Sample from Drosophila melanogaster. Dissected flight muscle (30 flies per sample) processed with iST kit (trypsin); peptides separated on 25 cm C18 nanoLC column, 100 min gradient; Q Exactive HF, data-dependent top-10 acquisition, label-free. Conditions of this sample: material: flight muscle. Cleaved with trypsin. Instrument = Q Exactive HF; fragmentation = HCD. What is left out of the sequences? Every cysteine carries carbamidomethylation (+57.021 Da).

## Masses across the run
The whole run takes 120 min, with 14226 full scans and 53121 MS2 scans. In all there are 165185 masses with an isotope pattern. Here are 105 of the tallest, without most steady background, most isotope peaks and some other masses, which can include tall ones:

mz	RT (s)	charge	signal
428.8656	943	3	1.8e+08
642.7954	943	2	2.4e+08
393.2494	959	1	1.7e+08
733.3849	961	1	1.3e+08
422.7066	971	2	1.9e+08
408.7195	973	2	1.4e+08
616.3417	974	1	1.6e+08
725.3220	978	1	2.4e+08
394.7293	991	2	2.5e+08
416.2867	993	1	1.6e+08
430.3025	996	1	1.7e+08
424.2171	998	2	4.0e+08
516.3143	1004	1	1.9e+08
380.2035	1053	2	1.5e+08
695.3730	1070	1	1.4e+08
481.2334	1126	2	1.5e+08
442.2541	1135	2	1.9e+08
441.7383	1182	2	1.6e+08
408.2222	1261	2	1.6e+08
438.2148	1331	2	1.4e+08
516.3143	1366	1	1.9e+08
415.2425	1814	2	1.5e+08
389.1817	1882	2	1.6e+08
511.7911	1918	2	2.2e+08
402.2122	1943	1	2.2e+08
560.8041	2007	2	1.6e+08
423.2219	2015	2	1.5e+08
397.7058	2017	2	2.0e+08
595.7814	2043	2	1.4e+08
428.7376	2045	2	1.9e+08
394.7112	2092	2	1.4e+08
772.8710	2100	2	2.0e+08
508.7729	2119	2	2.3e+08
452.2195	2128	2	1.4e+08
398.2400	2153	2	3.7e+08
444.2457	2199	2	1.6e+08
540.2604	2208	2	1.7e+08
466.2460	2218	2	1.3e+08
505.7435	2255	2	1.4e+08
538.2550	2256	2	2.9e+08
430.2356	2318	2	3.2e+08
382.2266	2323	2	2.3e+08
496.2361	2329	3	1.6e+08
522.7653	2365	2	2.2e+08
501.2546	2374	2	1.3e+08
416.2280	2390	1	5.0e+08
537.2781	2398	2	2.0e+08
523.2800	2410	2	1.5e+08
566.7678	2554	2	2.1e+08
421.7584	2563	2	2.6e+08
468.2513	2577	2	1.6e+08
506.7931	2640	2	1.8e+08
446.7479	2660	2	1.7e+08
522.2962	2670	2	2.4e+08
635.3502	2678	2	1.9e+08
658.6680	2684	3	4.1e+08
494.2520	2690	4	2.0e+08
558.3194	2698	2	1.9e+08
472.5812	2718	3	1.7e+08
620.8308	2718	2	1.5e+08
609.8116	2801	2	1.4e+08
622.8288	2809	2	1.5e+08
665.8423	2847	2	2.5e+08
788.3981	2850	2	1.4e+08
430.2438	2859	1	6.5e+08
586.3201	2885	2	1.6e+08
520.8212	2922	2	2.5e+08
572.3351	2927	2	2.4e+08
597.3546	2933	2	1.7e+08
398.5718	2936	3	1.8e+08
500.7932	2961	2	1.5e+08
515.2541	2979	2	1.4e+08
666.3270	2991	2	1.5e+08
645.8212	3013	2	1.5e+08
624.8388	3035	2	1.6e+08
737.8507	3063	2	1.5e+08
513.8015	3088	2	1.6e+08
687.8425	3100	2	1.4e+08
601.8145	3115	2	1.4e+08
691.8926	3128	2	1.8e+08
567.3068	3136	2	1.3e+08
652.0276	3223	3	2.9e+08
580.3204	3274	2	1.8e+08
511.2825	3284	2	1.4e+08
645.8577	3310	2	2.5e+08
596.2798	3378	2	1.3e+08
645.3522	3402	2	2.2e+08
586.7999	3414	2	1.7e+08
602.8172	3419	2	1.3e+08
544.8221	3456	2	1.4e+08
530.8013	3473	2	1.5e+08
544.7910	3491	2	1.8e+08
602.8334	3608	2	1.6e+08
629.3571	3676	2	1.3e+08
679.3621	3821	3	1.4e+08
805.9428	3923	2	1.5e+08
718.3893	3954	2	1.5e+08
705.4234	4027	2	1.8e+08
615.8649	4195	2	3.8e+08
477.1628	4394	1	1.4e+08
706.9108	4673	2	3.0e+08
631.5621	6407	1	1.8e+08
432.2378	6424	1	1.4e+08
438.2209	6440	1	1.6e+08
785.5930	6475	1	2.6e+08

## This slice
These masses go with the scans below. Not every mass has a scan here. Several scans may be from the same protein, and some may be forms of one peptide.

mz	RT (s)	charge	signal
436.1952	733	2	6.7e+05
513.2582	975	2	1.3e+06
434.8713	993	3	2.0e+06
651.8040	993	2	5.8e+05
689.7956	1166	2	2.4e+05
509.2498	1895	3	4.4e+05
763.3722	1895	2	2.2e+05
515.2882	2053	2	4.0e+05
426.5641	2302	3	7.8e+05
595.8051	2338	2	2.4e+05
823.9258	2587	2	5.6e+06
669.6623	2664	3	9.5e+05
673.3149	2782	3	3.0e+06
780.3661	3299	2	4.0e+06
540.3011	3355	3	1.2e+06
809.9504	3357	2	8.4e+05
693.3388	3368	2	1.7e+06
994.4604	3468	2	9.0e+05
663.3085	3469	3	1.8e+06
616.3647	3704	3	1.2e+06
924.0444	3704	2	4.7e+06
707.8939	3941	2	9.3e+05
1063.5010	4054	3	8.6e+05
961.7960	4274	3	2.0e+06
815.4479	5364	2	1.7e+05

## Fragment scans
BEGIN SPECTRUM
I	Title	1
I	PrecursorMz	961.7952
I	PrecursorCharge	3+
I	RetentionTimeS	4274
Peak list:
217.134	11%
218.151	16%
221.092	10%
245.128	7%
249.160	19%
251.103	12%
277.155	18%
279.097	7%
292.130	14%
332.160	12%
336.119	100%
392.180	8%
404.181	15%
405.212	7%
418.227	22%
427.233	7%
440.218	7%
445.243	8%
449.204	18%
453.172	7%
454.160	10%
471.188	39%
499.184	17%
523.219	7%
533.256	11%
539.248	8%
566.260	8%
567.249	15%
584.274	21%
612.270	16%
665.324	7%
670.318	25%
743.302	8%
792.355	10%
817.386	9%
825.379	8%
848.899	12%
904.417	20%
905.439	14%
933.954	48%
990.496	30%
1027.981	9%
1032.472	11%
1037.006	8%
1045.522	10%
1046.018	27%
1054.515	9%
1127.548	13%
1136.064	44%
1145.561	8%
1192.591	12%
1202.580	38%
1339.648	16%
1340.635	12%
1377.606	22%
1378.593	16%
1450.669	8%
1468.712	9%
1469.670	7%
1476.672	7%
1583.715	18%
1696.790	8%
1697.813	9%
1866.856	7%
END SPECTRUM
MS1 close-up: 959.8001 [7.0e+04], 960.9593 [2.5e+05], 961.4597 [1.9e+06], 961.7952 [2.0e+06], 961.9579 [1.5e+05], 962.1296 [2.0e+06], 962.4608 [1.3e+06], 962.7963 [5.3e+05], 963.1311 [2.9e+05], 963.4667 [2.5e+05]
Annotation: y2 +AK 218.151 | y4 +AE 418.227 | y5 +D 533.256 | y6 +H 670.318 | y7 +F 817.386 | y8 +S 904.417 | y9 +Q 1032.472 | y10 +L 1145.561 | y11 +G 1202.580 | y12 +H 1339.648 | y14 +DE 1583.715 | y14++ 792.355 | y15 +I 1696.790 | y15++ 848.899 | y16++ +L 905.439 | y17++ +G 933.954 | y18++ +L 990.496 | y19++ +Q 1054.515 | y20++ +Y 1136.064 | y21++ +L 1192.591 | b2 +YG 221.092 | b3 +D 336.119 | b4 +Y 499.184 | b5 +L 612.270 | y10-H2O 1127.548 | y13-H2O 1450.669 | y19-H2O++ 1045.522 | y19-NH3++ 1046.018 | a4 471.188 | a5 584.274 | int YL-CO 249.160 | int DY-CO 251.103 | int YL 277.155 | int DY 279.097 | int YQ 292.130 | int DYL 392.180 | int LYQ 405.212 | int YLY 440.218 | int GDYL 449.204 | int HDAE 453.172
Proposed sequence: YGDYLYQLGLIDEHGLQSFHDAEAK selected as M+1
Estimated probability: 99%
Protein: Carboxypeptidase (anon-WO02059370.13, Q9VDT5)

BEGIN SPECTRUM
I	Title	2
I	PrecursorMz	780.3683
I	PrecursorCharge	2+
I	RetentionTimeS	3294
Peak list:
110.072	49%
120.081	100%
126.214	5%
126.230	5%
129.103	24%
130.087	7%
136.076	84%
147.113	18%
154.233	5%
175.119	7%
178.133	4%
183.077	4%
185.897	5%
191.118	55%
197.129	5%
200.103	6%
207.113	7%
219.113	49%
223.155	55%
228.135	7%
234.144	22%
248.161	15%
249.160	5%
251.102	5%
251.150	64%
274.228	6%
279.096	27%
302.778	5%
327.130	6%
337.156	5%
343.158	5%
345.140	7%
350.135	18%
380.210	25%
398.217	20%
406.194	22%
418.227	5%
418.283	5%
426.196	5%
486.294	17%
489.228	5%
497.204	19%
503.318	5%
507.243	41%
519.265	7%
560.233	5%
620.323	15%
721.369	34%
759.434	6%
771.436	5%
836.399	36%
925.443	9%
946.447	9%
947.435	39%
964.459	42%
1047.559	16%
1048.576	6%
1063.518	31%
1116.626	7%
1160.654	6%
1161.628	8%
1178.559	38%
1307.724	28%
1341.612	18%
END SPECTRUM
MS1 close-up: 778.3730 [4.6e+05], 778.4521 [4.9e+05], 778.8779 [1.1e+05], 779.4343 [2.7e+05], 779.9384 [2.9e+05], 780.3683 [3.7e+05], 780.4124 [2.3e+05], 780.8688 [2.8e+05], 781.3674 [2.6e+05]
Annotation: y1 +K 147.113 | y2 +S 234.144 | y4 +GD 406.194 | y5 +T 507.243 | y6 +L 620.323 | y7 +T 721.369 | y8 +D 836.399 | y9 +Q 964.459 | y10 +V 1063.518 | y11 +D 1178.559 | y12 +Y 1341.612 | b2 +FA 219.113 | b4 +YD 497.204 | y1-H2O 129.103 | y1-NH3 130.087 | y5-H2O 489.228 | y9-H2O 946.447 | y9-NH3 947.435 | a2 191.118 | int VQ 228.135 | int YD-CO 251.102 | int YD 279.096 | int QDT-H2O 327.130 | int QDT 345.140 | int AYD 350.135 | F immonium 120.081 | Y immonium 136.076
Proposed sequence: FAYDVQDTLTGDSK
Estimated probability: 99%
Protein: Cuticular protein 64Ad (Cpr64Ad, Q9VZF9)

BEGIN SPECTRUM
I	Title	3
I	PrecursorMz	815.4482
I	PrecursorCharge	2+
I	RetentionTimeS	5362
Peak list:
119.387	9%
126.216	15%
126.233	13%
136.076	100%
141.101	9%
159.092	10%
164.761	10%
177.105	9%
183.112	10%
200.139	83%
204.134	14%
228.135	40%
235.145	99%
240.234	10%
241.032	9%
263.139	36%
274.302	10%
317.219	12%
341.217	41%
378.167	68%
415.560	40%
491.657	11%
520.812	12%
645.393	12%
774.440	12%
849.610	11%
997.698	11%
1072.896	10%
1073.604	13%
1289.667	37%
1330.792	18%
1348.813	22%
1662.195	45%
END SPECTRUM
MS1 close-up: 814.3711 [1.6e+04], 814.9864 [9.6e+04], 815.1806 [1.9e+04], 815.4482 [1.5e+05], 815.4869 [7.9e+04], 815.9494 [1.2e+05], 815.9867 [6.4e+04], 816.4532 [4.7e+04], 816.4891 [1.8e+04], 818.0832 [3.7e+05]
Annotation: y2 +GK 204.134 | y3 +L 317.219 | y6 +NTL 645.393 | y7 +E 774.440 | y9 +WL 1073.604 | y11 +SE 1289.667 | b2 +NL 228.135 | b3 +L 341.217 | a2 200.139 | W immonium 159.092
Proposed sequence: NLLSEWLENTLLGK
Estimated probability: 99%
Protein: Nuclear pore complex protein Nup98-Nup96 (Nup98-96, Q9VCH5)

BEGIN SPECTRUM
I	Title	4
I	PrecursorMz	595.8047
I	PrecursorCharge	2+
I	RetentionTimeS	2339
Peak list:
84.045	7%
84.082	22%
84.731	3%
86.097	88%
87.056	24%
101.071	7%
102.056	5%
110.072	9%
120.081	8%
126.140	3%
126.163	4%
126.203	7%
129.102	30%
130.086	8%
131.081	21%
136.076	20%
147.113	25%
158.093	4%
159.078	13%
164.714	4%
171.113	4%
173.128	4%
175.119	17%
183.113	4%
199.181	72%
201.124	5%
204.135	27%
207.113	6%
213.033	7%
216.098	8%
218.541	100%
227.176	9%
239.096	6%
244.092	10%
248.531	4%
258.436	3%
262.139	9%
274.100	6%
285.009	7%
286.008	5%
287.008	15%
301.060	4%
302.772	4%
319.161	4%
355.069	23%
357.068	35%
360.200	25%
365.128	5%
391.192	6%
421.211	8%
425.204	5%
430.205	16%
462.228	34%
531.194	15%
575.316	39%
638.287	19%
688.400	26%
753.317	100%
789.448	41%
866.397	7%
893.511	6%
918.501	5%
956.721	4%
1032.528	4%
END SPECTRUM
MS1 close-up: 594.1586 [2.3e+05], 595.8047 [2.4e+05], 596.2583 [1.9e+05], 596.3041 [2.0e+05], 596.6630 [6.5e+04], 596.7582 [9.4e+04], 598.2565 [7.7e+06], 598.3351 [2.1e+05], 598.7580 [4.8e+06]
Annotation: y1 +R 175.119 | y3 +SE 391.192 | y4 +A 462.228 | y5 +I 575.316 | y6 +L 688.400 | y7 +T 789.448 | y8 +E 918.501 | y9 +N 1032.528 | b2 +SA 159.078 | y1-NH3 158.093 | a2 131.081 | E-H2O immonium 84.045 | L/I immonium 86.097 | N immonium 87.056 | E immonium 102.056
Proposed sequence: SANETLIASER
Estimated probability: 99%
Protein: SAXO downstream of blistered (Sdb, A1Z9M5)

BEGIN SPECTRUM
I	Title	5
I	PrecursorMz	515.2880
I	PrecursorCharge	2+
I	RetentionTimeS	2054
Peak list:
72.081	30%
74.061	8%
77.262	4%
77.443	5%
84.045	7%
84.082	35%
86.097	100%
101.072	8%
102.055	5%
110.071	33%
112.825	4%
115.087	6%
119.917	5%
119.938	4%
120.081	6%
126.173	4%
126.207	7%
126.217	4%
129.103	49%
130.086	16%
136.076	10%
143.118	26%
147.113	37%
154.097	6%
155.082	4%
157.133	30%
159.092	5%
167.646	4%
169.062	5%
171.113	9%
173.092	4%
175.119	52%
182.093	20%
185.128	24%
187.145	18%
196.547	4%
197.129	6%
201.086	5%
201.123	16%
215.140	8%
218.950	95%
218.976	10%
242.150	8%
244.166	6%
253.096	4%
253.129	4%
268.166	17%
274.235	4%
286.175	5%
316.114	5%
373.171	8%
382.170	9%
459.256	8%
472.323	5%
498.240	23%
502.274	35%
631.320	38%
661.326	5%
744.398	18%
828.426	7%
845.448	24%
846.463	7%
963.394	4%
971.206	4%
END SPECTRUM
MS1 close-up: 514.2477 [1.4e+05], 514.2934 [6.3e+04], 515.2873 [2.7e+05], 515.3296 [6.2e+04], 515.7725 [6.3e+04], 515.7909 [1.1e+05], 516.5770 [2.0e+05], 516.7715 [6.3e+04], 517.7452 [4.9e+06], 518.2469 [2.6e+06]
Annotation: y1 +R 175.119 | y4 +AQQ 502.274 | y5 +E 631.320 | y6 +L 744.398 | y7 +T 845.448 | b2 +IA 185.128 | b3 +T 286.175 | y7-NH3 828.426 | b3-H2O 268.166 | a2 157.133 | T immonium 74.061 | E-H2O immonium 84.045 | L/I immonium 86.097 | Q immonium 101.072 | E immonium 102.055
Proposed sequence: IATLEAQQR
Estimated probability: 99%
Protein: Nuclear pore complex protein Nup98-Nup96 (Nup98-96, Q9VCH5)

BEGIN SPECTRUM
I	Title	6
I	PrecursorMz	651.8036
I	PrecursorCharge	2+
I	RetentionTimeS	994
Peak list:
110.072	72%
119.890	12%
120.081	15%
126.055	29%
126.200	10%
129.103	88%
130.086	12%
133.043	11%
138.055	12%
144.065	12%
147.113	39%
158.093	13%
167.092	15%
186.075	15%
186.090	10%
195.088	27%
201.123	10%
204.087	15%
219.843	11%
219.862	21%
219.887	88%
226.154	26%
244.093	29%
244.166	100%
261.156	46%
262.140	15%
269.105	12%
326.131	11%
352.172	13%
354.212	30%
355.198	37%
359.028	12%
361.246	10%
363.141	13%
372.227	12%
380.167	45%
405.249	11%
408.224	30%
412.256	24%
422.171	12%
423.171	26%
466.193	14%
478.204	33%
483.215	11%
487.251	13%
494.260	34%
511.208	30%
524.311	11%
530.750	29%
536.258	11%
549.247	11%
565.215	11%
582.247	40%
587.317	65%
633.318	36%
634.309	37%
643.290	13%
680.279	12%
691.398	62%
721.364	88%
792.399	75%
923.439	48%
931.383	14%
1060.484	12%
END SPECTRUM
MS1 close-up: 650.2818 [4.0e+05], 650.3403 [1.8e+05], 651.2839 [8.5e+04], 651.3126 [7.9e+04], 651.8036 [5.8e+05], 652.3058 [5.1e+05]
Annotation: y1 +K 147.113 | y2 +P 244.166 | y3 +Q 372.227 | y4 +D 487.251 | y6 +PH 721.364 | y7 +A 792.399 | y8 +M 923.439 | y9 +H 1060.484 | y9++ 530.750 | b2 +NA 186.090 | b4 +GH 380.167 | b5 +M 511.208 | b6 +A 582.247 | b9 +PHD 931.383 | b9++ 466.193 | y1-H2O 129.103 | y1-NH3 130.086 | y2-H2O 226.154 | y3-H2O 354.212 | y3-NH3 355.198 | b4-NH3 363.141 | b6-NH3 565.215 | a2 158.093 | a4 352.172 | a5 483.215 | precursor-NH3++ 643.290 | int GH-CO 167.092 | int GH 195.088 | int DQ 244.093 | int HM 269.105 | int GHM 326.131 | int PHDQ 478.204 | H immonium 110.072
Proposed sequence: NAGHMAPHDQPK
Estimated probability: 99%
Protein: Carboxypeptidase (anon-WO02059370.13, Q9VDT5)

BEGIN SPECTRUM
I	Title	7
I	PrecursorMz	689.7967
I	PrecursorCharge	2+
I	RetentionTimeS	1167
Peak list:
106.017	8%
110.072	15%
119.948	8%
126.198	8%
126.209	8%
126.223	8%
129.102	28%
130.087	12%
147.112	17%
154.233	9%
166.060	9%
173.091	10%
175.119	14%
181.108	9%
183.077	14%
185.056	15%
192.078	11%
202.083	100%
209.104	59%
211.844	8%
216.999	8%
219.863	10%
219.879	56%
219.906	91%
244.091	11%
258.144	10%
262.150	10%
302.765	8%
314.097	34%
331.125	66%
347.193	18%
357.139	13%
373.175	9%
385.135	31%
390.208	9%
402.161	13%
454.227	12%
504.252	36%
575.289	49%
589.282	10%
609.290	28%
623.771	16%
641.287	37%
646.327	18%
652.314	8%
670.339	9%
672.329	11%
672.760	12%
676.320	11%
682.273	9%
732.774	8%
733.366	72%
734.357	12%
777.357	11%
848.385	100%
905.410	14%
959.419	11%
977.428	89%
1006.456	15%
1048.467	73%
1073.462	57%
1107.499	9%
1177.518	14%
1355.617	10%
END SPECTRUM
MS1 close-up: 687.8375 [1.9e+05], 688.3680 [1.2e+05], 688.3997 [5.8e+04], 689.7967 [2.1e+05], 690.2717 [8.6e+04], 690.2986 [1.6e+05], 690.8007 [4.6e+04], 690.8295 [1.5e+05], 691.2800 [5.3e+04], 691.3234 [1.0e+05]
Annotation: y1 +R 175.119 | y2 +S 262.150 | y3 +Q 390.208 | y4 +N 504.252 | y5 +A 575.289 | y6 +A 646.327 | y7 +S 733.366 | y8 +D 848.385 | y9 +E 977.428 | y10 +A 1048.467 | y11 +E 1177.518 | b2 +SN 202.083 | b3 +E 331.125 | b4 +A 402.161 | y9-H2O 959.419 | b2-NH3 185.056 | b3-NH3 314.097 | b4-NH3 385.135 | int NE 244.091
Proposed sequence: SNEAEDSAANQSR
Estimated probability: 99%
Protein: Nuclear pore complex protein Nup98-Nup96 (Nup98-96, Q9VCH5)

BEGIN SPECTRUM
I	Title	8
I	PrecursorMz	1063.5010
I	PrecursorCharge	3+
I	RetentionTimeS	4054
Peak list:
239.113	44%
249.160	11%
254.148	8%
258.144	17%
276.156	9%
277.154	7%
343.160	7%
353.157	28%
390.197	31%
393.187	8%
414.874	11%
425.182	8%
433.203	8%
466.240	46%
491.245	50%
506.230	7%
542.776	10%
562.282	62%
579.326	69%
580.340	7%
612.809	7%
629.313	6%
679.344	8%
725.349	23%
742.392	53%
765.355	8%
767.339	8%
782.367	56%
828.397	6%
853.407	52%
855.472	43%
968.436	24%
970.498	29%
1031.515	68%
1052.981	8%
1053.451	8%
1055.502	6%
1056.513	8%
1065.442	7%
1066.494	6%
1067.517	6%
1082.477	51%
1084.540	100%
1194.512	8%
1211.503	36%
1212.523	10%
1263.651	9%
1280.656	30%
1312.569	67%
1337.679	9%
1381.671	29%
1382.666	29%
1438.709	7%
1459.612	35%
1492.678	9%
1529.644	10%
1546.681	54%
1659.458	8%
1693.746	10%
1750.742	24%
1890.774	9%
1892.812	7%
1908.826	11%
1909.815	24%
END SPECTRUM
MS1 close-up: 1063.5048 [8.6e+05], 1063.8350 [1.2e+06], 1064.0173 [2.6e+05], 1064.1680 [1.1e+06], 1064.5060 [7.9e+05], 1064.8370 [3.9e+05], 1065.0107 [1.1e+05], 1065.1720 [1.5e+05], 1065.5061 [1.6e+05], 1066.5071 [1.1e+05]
Annotation: y2 +EK 276.156 | y3 +N 390.197 | y4 +T 491.245 | y5 +A 562.282 | y6 +Y 725.349 | y7 +G 782.367 | y8 +A 853.407 | y9 +D 968.436 | y10 +N 1082.477 | y11 +E 1211.503 | y12 +T 1312.569 | y13 +F 1459.612 | y14 +S 1546.681 | y15 +F 1693.746 | y16 +G 1750.742 | y18 +GT 1908.826 | y20++ +PV 1052.981 | b2 +TH 239.113 | b3 +N 353.157 | b4 +L 466.240 | b5 +I 579.326 | b6 +Y 742.392 | b7 +I 855.472 | b8 +D 970.498 | b9 +N 1084.540 | b9++ 542.776 | b11 +PV 1280.656 | b12 +G 1337.679 | b13 +T 1438.709 | y2-H2O 258.144 | y7-NH3 765.355 | y10-NH3 1065.442 | y11-NH3 1194.512 | y14-NH3 1529.644 | b9-NH3 1067.517 | b11-NH3 1263.651 | int IY-CO 249.160 | int PVG 254.148 | int IY 277.154 | int IDN 343.160 | y18 13C 1909.815
Proposed sequence: THNLIYIDNPVGTGFSFTENDAGYATNEK
Estimated probability: 99%
Protein: Carboxypeptidase (anon-WO02059370.13, Q9VDT5)

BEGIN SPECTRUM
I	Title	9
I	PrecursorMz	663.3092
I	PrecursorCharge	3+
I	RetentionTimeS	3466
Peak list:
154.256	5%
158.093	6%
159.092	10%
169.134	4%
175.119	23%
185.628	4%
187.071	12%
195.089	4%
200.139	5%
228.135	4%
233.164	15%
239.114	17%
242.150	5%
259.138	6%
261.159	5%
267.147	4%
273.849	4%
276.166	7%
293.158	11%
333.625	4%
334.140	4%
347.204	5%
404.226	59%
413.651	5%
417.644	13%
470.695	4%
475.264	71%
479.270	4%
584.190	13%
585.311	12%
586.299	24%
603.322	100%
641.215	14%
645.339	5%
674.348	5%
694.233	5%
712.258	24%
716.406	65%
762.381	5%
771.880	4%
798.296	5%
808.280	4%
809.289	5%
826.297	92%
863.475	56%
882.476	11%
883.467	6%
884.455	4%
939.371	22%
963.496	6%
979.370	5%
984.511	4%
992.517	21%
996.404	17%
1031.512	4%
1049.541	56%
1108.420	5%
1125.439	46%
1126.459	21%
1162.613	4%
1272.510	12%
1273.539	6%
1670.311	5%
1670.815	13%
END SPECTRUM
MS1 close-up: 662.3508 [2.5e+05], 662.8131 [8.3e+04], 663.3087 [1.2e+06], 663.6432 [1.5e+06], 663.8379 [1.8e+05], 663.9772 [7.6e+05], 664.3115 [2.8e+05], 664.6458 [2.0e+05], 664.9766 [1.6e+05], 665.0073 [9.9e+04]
Annotation: y1 +R 175.119 | y2 +T 276.166 | y3 +A 347.204 | y4 +G 404.226 | y5 +A 475.264 | y6 +Q 603.322 | y7 +L 716.406 | y8 +F 863.475 | y9 +E 992.517 | y10 +G 1049.541 | y11 +L 1162.613 | y13++ +AN 674.348 | b2 +TH 239.114 | b5 +DDD 584.190 | b6 +G 641.215 | b7 +A 712.258 | b8 +N 826.297 | b8++ 413.651 | b9 +L 939.371 | b10 +G 996.404 | b11 +E 1125.439 | b12 +F 1272.510 | y1-NH3 158.093 | y2-NH3 259.138 | y6-H2O 585.311 | y6-NH3 586.299 | y6-H2O++ 293.158 | y10-H2O 1031.512 | b7-H2O 694.233 | b8-H2O 808.280 | b10-NH3 979.370 | b11-NH3 1108.420 | int GE 187.071 | int NL-CO 200.139 | int NL 228.135 | int FL-CO 233.164 | int LQ 242.150 | int FL 261.159 | int GEF 334.140
Proposed sequence: THDDDGANLGEFLQAGATR
Estimated probability: 99%
Protein: Carboxypeptidase (anon-WO02059370.13, Q9VDT5)

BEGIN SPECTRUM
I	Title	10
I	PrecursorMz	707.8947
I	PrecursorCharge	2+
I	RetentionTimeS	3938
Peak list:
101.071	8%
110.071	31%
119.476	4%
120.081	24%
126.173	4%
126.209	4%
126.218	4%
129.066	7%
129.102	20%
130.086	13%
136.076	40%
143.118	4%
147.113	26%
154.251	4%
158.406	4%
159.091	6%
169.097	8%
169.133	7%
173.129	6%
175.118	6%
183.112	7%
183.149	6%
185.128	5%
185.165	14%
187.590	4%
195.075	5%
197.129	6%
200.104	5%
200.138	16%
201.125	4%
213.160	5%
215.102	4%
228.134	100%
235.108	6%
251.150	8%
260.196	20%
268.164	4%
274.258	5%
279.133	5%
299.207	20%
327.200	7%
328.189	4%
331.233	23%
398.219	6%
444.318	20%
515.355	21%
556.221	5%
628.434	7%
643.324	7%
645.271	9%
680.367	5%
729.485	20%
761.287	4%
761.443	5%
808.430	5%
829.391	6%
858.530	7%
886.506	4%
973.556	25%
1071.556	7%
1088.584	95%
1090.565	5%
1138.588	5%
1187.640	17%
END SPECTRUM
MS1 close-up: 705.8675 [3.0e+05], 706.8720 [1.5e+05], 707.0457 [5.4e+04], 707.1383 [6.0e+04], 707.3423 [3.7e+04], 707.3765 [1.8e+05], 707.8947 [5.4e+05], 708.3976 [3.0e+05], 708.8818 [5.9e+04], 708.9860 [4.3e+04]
Annotation: y1 +K 147.113 | y2 +L 260.196 | y3 +A 331.233 | y4 +L 444.318 | y5 +A 515.355 | y6 +L 628.434 | y7 +T 729.485 | y8 +E 858.530 | y9 +D 973.556 | y10 +D 1088.584 | y11 +V 1187.640 | b3 +GGL 228.134 | b4 +V 327.200 | y1-H2O 129.102 | y1-NH3 130.086 | y10-NH3 1071.556 | a3 200.138 | a4 299.207 | int LA 185.128 | int LV-CO 185.165 | int LV 213.160 | int VD 215.102 | int LVD 328.189
Proposed sequence: GGLVDDETLALALK
Estimated probability: 99%
Protein: C-terminal-binding protein (CtBP, O46036)

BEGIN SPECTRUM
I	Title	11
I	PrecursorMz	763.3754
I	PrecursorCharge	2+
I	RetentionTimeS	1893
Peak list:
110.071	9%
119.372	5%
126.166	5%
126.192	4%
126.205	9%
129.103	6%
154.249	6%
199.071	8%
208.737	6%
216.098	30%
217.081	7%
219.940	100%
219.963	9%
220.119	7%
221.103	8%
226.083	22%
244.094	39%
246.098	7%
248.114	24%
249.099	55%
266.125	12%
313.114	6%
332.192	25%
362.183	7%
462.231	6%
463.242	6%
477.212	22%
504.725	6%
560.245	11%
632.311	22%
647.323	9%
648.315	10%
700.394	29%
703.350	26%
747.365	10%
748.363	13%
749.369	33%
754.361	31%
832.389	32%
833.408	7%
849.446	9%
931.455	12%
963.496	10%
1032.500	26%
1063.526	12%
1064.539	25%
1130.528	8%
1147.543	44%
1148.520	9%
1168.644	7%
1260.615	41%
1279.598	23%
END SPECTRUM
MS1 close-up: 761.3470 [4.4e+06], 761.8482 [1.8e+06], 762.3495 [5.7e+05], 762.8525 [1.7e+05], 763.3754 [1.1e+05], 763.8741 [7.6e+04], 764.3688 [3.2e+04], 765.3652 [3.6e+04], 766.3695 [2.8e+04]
Annotation: y7 632.311 | y8 +A 703.350 | y9 +E 832.389 | y10 +V 931.455 | y11 +T 1032.500 | y12 +D 1147.543 | y13 +I 1260.615 | b2 +QH 266.125 | b2-H2O 248.114 | b2-NH3 249.099 | b3-NH3 362.183 | b4-NH3 477.212 | precursor-H2O++ 754.361 | int DT-H2O 199.071 | int NT 216.098 | int DT 217.081 | H immonium 110.071
Proposed sequence: QHIDTVEAGGNTAGR
Estimated probability: 99%
Protein: Uncharacterized protein CG45078 (CG45078, C0HK94)

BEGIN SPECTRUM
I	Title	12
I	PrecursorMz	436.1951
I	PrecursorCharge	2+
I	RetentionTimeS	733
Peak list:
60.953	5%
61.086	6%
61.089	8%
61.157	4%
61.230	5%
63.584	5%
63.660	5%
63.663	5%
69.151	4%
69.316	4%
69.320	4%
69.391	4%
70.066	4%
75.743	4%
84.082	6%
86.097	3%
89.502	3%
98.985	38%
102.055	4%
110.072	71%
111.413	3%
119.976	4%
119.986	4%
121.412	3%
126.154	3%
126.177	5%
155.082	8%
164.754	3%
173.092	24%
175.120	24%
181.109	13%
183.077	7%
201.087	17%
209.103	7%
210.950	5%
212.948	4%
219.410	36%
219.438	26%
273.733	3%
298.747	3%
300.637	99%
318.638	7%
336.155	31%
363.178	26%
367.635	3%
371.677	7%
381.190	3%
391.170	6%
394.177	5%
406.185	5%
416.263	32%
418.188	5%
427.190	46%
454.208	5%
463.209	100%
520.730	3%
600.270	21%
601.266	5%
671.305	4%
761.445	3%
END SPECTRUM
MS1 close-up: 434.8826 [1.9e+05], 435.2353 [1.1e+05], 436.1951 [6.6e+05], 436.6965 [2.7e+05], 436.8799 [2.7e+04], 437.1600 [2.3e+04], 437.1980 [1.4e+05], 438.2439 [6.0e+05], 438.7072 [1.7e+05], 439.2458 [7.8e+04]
Annotation: y1 +R 175.120 | y3 +CA 406.185 | y4 +G 463.209 | y5 +H 600.270 | y5++ 300.637 | y6 +A 671.305 | y6++ 336.155 | y7++ +A 371.677 | b2 +EA 201.087 | b2-H2O 183.077 | b4-H2O 391.170 | a1 102.055 | a2 173.092 | precursor-H2O++ 427.190 | int AH-CO 181.109 | int AH 209.103 | H immonium 110.072
Proposed sequence: EAAHGCAR
Estimated probability: 99%
Protein: C-terminal-binding protein (CtBP, O46036)

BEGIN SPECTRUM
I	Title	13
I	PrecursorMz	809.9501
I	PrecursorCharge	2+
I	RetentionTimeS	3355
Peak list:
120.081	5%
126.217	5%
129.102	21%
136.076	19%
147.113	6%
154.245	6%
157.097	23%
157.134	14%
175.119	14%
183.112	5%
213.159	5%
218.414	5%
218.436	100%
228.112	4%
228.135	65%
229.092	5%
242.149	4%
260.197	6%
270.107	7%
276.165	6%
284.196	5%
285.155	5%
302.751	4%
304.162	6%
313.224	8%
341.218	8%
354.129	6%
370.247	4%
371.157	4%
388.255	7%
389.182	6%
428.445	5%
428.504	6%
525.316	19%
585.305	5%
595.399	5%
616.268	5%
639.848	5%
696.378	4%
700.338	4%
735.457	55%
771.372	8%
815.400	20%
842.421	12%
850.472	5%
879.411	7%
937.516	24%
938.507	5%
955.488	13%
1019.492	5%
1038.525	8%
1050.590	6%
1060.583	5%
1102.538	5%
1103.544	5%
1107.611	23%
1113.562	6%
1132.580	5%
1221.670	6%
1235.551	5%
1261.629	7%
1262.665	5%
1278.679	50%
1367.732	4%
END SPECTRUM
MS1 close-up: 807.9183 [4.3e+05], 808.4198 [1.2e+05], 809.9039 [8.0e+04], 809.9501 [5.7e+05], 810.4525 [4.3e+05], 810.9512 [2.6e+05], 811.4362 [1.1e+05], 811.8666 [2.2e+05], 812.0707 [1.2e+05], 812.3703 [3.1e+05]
Annotation: y1 +K 147.113 | y2 +L 260.197 | y3 +Q 388.255 | y4 +H 525.316 | y6 +PL 735.457 | y7 +D 850.472 | y8 +S 937.516 | y9 +L 1050.590 | y10 +G 1107.611 | y11 +N 1221.670 | y12 +G 1278.679 | y12++ 639.848 | y13++ +I 696.378 | b2 +GV 157.097 | b3 +A 228.135 | b4 +I 341.218 | y3-H2O 370.247 | y12-NH3 1261.629 | a2 129.102 | a4 313.224 | int GNG 229.092 | int QL 242.149 | int VAI 284.196 | int IGN 285.155
Proposed sequence: GVAIGNGLSDPLHQLK
Estimated probability: 99%
Protein: Carboxypeptidase (anon-WO02059370.13, Q9VDT5)

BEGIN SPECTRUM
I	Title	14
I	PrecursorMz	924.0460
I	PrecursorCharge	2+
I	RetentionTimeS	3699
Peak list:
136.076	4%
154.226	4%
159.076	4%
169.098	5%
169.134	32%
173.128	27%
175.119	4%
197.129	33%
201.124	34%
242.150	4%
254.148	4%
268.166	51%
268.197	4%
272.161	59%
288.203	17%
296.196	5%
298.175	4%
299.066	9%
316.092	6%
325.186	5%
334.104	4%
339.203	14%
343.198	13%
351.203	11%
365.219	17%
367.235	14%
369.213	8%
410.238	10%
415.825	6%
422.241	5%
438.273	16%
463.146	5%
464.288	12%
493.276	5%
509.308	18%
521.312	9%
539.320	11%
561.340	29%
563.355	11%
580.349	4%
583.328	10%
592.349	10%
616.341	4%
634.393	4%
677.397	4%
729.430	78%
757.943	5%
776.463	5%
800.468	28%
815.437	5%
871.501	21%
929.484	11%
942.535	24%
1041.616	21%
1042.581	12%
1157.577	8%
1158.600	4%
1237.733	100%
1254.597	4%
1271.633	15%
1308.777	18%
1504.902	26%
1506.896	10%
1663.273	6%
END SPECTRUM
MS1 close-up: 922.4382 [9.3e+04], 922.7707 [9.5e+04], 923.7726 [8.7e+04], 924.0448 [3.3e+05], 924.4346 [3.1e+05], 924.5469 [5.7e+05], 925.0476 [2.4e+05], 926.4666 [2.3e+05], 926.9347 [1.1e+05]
Annotation: y3 +FAK 365.219 | y4 +V 464.288 | y5 +P 561.340 | y7 +PA 729.430 | y8 +A 800.468 | y9 +A 871.501 | y10 +A 942.535 | y11 +V 1041.616 | y11++ 521.312 | y13 +PV 1237.733 | y14 +A 1308.777 | y16 +PV 1504.902 | b2 +TV 201.124 | b3 +A 272.161 | b4 +A 343.198 | b6 +PV 539.320 | b3-H2O 254.148 | b4-H2O 325.186 | b5-H2O 422.241 | b7-H2O 592.349 | a2 173.128 | int AP 169.098 | int PV-CO 169.134 | int PV 197.129 | int VAA 242.150 | int APV 268.166 | int PVV 296.196 | int VAAP 339.203 | int VAPV 367.235 | int PVVAA 438.273 | int PVVAAA 509.308 | int PVAPVV 563.355 | int PAPVFA 583.328
Proposed sequence: TVAAPVAPVVAAAPAPVFAK
Estimated probability: 99%
Protein: Cuticular protein 64Ad (Cpr64Ad, Q9VZF9)

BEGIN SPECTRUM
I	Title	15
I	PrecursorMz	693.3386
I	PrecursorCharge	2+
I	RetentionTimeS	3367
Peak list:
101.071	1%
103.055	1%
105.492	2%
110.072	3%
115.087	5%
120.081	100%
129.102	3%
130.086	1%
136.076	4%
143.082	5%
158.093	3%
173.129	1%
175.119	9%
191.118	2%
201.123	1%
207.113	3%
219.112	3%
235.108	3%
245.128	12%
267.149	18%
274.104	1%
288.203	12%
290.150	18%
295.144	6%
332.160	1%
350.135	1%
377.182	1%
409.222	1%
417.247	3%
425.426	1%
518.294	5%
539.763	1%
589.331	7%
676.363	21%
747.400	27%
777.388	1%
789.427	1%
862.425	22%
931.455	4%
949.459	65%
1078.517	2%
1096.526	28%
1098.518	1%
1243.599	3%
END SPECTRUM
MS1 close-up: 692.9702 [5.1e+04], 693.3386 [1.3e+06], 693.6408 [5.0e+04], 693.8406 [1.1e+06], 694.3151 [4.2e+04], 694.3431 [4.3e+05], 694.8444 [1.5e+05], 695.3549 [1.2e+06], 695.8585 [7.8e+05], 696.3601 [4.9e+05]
Annotation: y1 +R 175.119 | y2 +L 288.203 | y3 +E 417.247 | y4 +T 518.294 | y5 +A 589.331 | y6 +S 676.363 | y7 +A 747.400 | y8 +D 862.425 | y9 +S 949.459 | y10 +F 1096.526 | y11 +F 1243.599 | b2 +AA 143.082 | b3 +F 290.150 | y1-NH3 158.093 | y9-H2O 931.455 | y10-H2O 1078.517 | y10-H2O++ 539.763 | a2 115.087 | int AF-CO 191.118 | int FS-CO 207.113 | int AF 219.112 | int FS 235.108 | int FF-CO 267.149 | int SDA 274.104 | int FF 295.144 | int FSD 350.135 | F immonium 120.081
Proposed sequence: AAFFSDASATELR
Estimated probability: 99%
Protein: C-terminal-binding protein (CtBP, O46036)

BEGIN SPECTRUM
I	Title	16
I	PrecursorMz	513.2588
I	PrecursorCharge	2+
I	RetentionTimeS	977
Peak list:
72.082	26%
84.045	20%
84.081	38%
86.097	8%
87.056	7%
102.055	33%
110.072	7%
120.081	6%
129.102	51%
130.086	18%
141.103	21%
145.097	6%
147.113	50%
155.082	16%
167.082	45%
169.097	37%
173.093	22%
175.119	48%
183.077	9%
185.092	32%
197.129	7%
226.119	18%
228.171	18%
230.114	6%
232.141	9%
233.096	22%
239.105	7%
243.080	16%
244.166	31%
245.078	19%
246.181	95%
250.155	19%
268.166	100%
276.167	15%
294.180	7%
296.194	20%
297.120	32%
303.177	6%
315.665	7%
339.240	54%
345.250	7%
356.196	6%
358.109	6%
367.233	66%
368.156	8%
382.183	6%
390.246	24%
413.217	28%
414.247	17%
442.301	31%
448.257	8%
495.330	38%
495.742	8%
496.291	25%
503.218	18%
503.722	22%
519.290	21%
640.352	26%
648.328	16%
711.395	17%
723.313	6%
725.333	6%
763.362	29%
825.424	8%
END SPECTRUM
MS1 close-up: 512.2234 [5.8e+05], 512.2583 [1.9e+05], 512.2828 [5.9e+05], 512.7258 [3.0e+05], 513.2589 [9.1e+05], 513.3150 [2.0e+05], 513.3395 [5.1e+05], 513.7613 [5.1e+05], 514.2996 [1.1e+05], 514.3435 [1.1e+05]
Annotation: y1 +R 175.119 | y2 +T 276.167 | y3 +H 413.217 | y5 +QV 640.352 | y6 +A 711.395 | y6++ 356.196 | y7 +N 825.424 | b2-H2O 183.077 | b3-H2O 297.120 | b4-H2O 368.156 | a1 102.055 | a2 173.093 | V immonium 72.082 | E-H2O immonium 84.045 | N immonium 87.056 | H immonium 110.072
Proposed sequence: EANAQVHTR
Estimated probability: 99%
Protein: COP9 signalosome complex subunit 1b (CSN1b, Q9VVU5)

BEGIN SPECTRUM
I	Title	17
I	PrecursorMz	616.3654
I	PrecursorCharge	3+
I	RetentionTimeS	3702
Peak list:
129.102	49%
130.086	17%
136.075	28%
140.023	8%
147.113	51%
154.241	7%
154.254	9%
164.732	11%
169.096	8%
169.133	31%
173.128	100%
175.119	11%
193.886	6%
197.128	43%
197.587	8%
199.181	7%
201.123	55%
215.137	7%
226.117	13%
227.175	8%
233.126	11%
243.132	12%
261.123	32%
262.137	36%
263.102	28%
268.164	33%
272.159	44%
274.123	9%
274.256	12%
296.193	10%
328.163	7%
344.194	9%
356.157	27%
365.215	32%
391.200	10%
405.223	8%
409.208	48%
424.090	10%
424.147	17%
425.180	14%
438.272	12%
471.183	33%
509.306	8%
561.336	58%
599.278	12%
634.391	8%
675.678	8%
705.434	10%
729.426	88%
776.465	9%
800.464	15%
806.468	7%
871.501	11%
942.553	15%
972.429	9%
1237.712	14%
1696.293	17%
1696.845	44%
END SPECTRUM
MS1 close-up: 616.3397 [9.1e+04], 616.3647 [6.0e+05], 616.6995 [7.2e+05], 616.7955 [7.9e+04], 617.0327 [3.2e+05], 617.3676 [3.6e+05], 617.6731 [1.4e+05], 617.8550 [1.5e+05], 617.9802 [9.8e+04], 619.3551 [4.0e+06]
Same neutral mass as scan 14, at another charge and at about the same time. Shared peaks include that scan's b3, y3, y5, y7, y8, y9, y10 and y13.
Annotation: y1 +K 147.113 | y3 +FA 365.215 | y5 +PV 561.336 | y7 +PA 729.426 | y8 +A 800.464 | y9 +A 871.501 | y10 +A 942.553 | y13 +PVV 1237.712 | b2 +TV 201.123 | b3 +A 272.159 | b9 806.468 | y1-H2O 129.102 | y1-NH3 130.086 | a2 173.128 | int AP 169.096 | int PV-CO 169.133 | int PV 197.128 | int APV 268.164 | int PVF 344.194 | int PVVAA 438.272 | int PVVAAA 509.306
Proposed sequence: TVAAPVAPVVAAAPAPVFAK
Estimated probability: 99%
Protein: Cuticular protein 64Ad (Cpr64Ad, Q9VZF9)

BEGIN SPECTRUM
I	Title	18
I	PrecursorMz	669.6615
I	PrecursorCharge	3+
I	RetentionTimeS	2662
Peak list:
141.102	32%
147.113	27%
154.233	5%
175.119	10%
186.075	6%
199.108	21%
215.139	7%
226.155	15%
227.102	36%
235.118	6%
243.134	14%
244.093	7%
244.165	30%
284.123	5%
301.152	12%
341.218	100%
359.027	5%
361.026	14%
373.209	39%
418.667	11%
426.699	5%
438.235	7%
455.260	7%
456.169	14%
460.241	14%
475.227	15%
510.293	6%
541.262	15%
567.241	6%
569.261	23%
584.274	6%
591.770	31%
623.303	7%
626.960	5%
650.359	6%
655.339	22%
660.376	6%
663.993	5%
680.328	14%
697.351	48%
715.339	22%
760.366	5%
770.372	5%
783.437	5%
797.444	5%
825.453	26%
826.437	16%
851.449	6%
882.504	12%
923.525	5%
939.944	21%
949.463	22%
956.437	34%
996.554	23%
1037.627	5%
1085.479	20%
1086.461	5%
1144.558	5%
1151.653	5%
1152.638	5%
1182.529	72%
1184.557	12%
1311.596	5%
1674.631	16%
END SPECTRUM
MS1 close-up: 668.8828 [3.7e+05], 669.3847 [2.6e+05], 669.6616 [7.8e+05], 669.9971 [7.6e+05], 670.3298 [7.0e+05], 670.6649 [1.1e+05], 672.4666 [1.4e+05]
Annotation: y1 +K 147.113 | y3 +PE 373.209 | y4 +S 460.241 | y5 +Y 623.303 | y6 +F 770.372 | y8 +GE 956.437 | y9 +E 1085.479 | y10 +P 1182.529 | y10++ 591.770 | y16++ 939.944 | y16+++ 626.960 | b2 +KP 226.155 | b5 +EDN 584.274 | b6 +L 697.351 | b7 +K 825.453 | y13-H2O++ 760.366 | b4-NH3++ 227.102 | b5-NH3 567.241 | b5-NH3++ 284.123 | b6-NH3 680.328 | precursor-NH3+++ 663.993 | int PEDN 456.169 | int PEDNL 569.261
Proposed sequence: KPEDNLKPEGEFYSPEK
Estimated probability: 99%
Protein: SAXO downstream of blistered (Sdb, A1Z9M5)

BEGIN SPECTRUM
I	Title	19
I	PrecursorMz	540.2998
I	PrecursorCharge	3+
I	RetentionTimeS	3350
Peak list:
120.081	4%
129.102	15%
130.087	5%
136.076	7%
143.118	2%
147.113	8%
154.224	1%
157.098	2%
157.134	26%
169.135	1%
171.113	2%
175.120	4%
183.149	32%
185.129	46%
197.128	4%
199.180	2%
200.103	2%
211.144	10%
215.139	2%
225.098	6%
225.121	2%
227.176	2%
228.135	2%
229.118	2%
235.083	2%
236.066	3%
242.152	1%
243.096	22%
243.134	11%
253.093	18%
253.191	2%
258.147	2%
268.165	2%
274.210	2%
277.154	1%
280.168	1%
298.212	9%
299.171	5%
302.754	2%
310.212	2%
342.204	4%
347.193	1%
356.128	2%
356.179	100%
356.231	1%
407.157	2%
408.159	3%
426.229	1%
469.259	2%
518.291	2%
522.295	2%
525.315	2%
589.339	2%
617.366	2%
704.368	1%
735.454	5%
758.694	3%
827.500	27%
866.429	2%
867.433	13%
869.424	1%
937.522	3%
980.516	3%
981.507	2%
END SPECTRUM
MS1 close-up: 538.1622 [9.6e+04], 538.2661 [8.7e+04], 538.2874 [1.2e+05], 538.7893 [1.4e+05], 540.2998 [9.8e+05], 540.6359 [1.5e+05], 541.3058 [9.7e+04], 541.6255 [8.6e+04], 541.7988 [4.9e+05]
The same neutral mass as scan 13, in a different charge state and at about the same time. Shared peaks include that scan's b2, b3, y1, y4, y6 and y8.
Annotation: y1 +K 147.113 | y4 +HQL 525.315 | y6 +PL 735.454 | y8 +SD 937.522 | y8++ 469.259 | b2 +GV 157.098 | b3 +A 228.135 | b11 981.507 | y1-NH3 130.087 | b10-H2O 866.429 | b10-NH3 867.433 | a2 129.102
Proposed sequence: GVAIGNGLSDPLHQLK
Estimated probability: 90%
Protein: Carboxypeptidase (anon-WO02059370.13, Q9VDT5)

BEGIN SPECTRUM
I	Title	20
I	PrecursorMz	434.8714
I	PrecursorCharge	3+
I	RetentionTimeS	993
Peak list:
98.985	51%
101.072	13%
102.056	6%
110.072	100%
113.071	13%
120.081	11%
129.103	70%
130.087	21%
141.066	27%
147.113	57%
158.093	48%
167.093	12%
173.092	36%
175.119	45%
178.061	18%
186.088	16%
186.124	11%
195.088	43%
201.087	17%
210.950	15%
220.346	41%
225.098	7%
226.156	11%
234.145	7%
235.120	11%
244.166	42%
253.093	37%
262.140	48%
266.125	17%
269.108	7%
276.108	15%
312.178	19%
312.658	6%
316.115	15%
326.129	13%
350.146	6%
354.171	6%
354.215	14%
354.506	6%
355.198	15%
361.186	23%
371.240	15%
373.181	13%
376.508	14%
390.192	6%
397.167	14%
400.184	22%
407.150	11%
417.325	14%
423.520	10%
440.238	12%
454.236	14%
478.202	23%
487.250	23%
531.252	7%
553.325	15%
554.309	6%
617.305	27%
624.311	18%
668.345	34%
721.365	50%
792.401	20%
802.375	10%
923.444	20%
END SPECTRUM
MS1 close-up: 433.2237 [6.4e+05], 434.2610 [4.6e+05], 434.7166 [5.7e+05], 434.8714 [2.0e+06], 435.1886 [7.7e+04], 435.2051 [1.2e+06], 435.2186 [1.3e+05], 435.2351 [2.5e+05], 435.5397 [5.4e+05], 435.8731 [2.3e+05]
The same neutral mass as scan 6, in a different charge state and at about the same time. Recurring here: that scan's b2, y1, y2, y4, y6, y7 and y8.
Annotation: y1 +K 147.113 | y2 +P 244.166 | y4 +DQ 487.250 | y5 +H 624.311 | y5++ 312.658 | y6 +P 721.365 | y6++ 361.186 | y7 +A 792.401 | y8 +M 923.444 | y9+++ +H 354.171 | y10+++ +G 373.181 | b2 +NA 186.088 | y1-H2O 129.103 | y1-NH3 130.087 | y2-H2O 226.156 | y3-H2O 354.215 | y3-NH3 355.198 | b3-H2O 225.098 | a2 158.093 | int AGH 266.125 | int GHM 326.129 | int PHD 350.146 | int AGHM 397.167 | int PHDQ 478.202 | Q immonium 101.072 | H immonium 110.072 | y9+++ 13C 354.506
Proposed sequence: NAGHMAPHDQPK
Estimated probability: 99%
Protein: Carboxypeptidase (anon-WO02059370.13, Q9VDT5)

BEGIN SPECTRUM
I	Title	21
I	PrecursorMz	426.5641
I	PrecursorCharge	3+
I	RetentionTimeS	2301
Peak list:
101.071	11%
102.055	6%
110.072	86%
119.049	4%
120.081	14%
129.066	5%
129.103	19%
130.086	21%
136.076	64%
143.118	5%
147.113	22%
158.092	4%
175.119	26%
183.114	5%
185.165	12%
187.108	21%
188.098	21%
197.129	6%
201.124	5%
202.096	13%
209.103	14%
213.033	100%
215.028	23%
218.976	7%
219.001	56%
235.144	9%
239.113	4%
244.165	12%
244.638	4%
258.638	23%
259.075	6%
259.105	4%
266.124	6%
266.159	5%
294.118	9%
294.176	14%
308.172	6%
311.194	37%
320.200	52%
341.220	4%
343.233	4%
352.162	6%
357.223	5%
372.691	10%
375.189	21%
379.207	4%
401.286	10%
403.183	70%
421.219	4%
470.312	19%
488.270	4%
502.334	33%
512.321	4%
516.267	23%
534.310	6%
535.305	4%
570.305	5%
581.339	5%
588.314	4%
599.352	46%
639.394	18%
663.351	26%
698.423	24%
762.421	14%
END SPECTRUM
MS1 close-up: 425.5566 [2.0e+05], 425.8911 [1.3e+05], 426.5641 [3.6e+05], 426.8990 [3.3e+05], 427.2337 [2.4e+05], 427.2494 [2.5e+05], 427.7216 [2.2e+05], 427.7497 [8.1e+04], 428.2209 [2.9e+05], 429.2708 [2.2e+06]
Annotation: y1 +R 175.119 | y3 +M(+15.99)V 421.219 | y4 +I 534.310 | y5 +E 663.351 | y6 +V 762.421 | b2 +HA 209.103 | b3 +G 266.124 | b4 +H 403.183 | b4++ 202.096 | b5 +L 516.267 | b5++ 258.638 | b6++ +V 308.172 | b7++ +E 372.691 | y1-NH3 158.092 | y3-CH4SO 357.223 | y4-CH4SO 470.312 | y5-CH4SO 599.352 | y6-CH4SO 698.423 | a4 375.189 | a5 488.270 | int AGHL 379.207 | E immonium 102.055 | H immonium 110.072
Proposed sequence: HAGHLVEIM(+15.99)VR
Estimated probability: 99%
Protein: Carboxypeptidase (anon-WO02059370.13, Q9VDT5)

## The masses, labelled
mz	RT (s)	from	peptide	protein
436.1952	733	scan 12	EAAHGCAR	CtBP
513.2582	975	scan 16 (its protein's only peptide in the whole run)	EANAQVHTR	CSN1b (rests on one peptide)
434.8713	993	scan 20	NAGHMAPHDQPK	Carboxypeptidase (Q9VDT5)
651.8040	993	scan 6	NAGHMAPHDQPK	Carboxypeptidase (Q9VDT5)
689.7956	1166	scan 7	SNEAEDSAANQSR	Nup98-96
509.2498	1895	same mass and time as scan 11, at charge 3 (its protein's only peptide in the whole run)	QHIDTVEAGGNTAGR	CG45078 (rests on one peptide)
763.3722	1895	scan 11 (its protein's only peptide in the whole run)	QHIDTVEAGGNTAGR	CG45078 (rests on one peptide)
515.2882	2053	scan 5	IATLEAQQR	Nup98-96
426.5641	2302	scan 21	HAGHLVEIM(+15.99)VR	Carboxypeptidase (Q9VDT5)
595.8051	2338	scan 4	SANETLIASER	Sdb
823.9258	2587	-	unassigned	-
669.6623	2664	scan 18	KPEDNLKPEGEFYSPEK	Sdb
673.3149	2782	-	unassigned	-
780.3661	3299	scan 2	FAYDVQDTLTGDSK	Cpr64Ad
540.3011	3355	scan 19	GVAIGNGLSDPLHQLK	Carboxypeptidase (Q9VDT5)
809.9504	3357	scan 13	GVAIGNGLSDPLHQLK	Carboxypeptidase (Q9VDT5)
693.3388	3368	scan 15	AAFFSDASATELR	CtBP
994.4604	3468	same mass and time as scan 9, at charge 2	THDDDGANLGEFLQAGATR	Carboxypeptidase (Q9VDT5)
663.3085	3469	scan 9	THDDDGANLGEFLQAGATR	Carboxypeptidase (Q9VDT5)
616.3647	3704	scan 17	TVAAPVAPVVAAAPAPVFAK	Cpr64Ad
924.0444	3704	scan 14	TVAAPVAPVVAAAPAPVFAK	Cpr64Ad
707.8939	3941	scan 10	GGLVDDETLALALK	CtBP
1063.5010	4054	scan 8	THNLIYIDNPVGTGFSFTENDAGYATNEK	Carboxypeptidase (Q9VDT5)
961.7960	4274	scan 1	YGDYLYQLGLIDEHGLQSFHDAEAK selected as M+1	Carboxypeptidase (Q9VDT5)
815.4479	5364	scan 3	NLLSEWLENTLLGK	Nup98-96

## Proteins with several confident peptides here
- Scans 1, 6, 8, 9, 13, 19, 20 and 21: 6 peptides of Carboxypeptidase (anon-WO02059370.13, Q9VDT5). These scans cover residues 158-186, 247-287, 333-351 and 446-468 of its 482 residues.
- Scans 2, 14 and 17: 2 peptides of Cuticular protein 64Ad (Cpr64Ad, Q9VZF9). These scans cover residues 148-161 and 220-239 of its 247 residues.
- Scans 3, 5 and 7: 3 peptides of Nuclear pore complex protein Nup98-Nup96 (Nup98-96, Q9VCH5). These scans cover residues 850-862, 1051-1059 and 1455-1468 of its 1960 residues.
- Scans 4 and 18: 2 peptides of SAXO downstream of blistered (Sdb, A1Z9M5). These scans cover residues 206-216 and 1146-1162 of its 4012 residues.
- Scans 10, 12 and 15: 3 peptides of C-terminal-binding protein (CtBP, O46036). These scans cover residues 164-171, 267-280 and 316-328 of its 476 residues.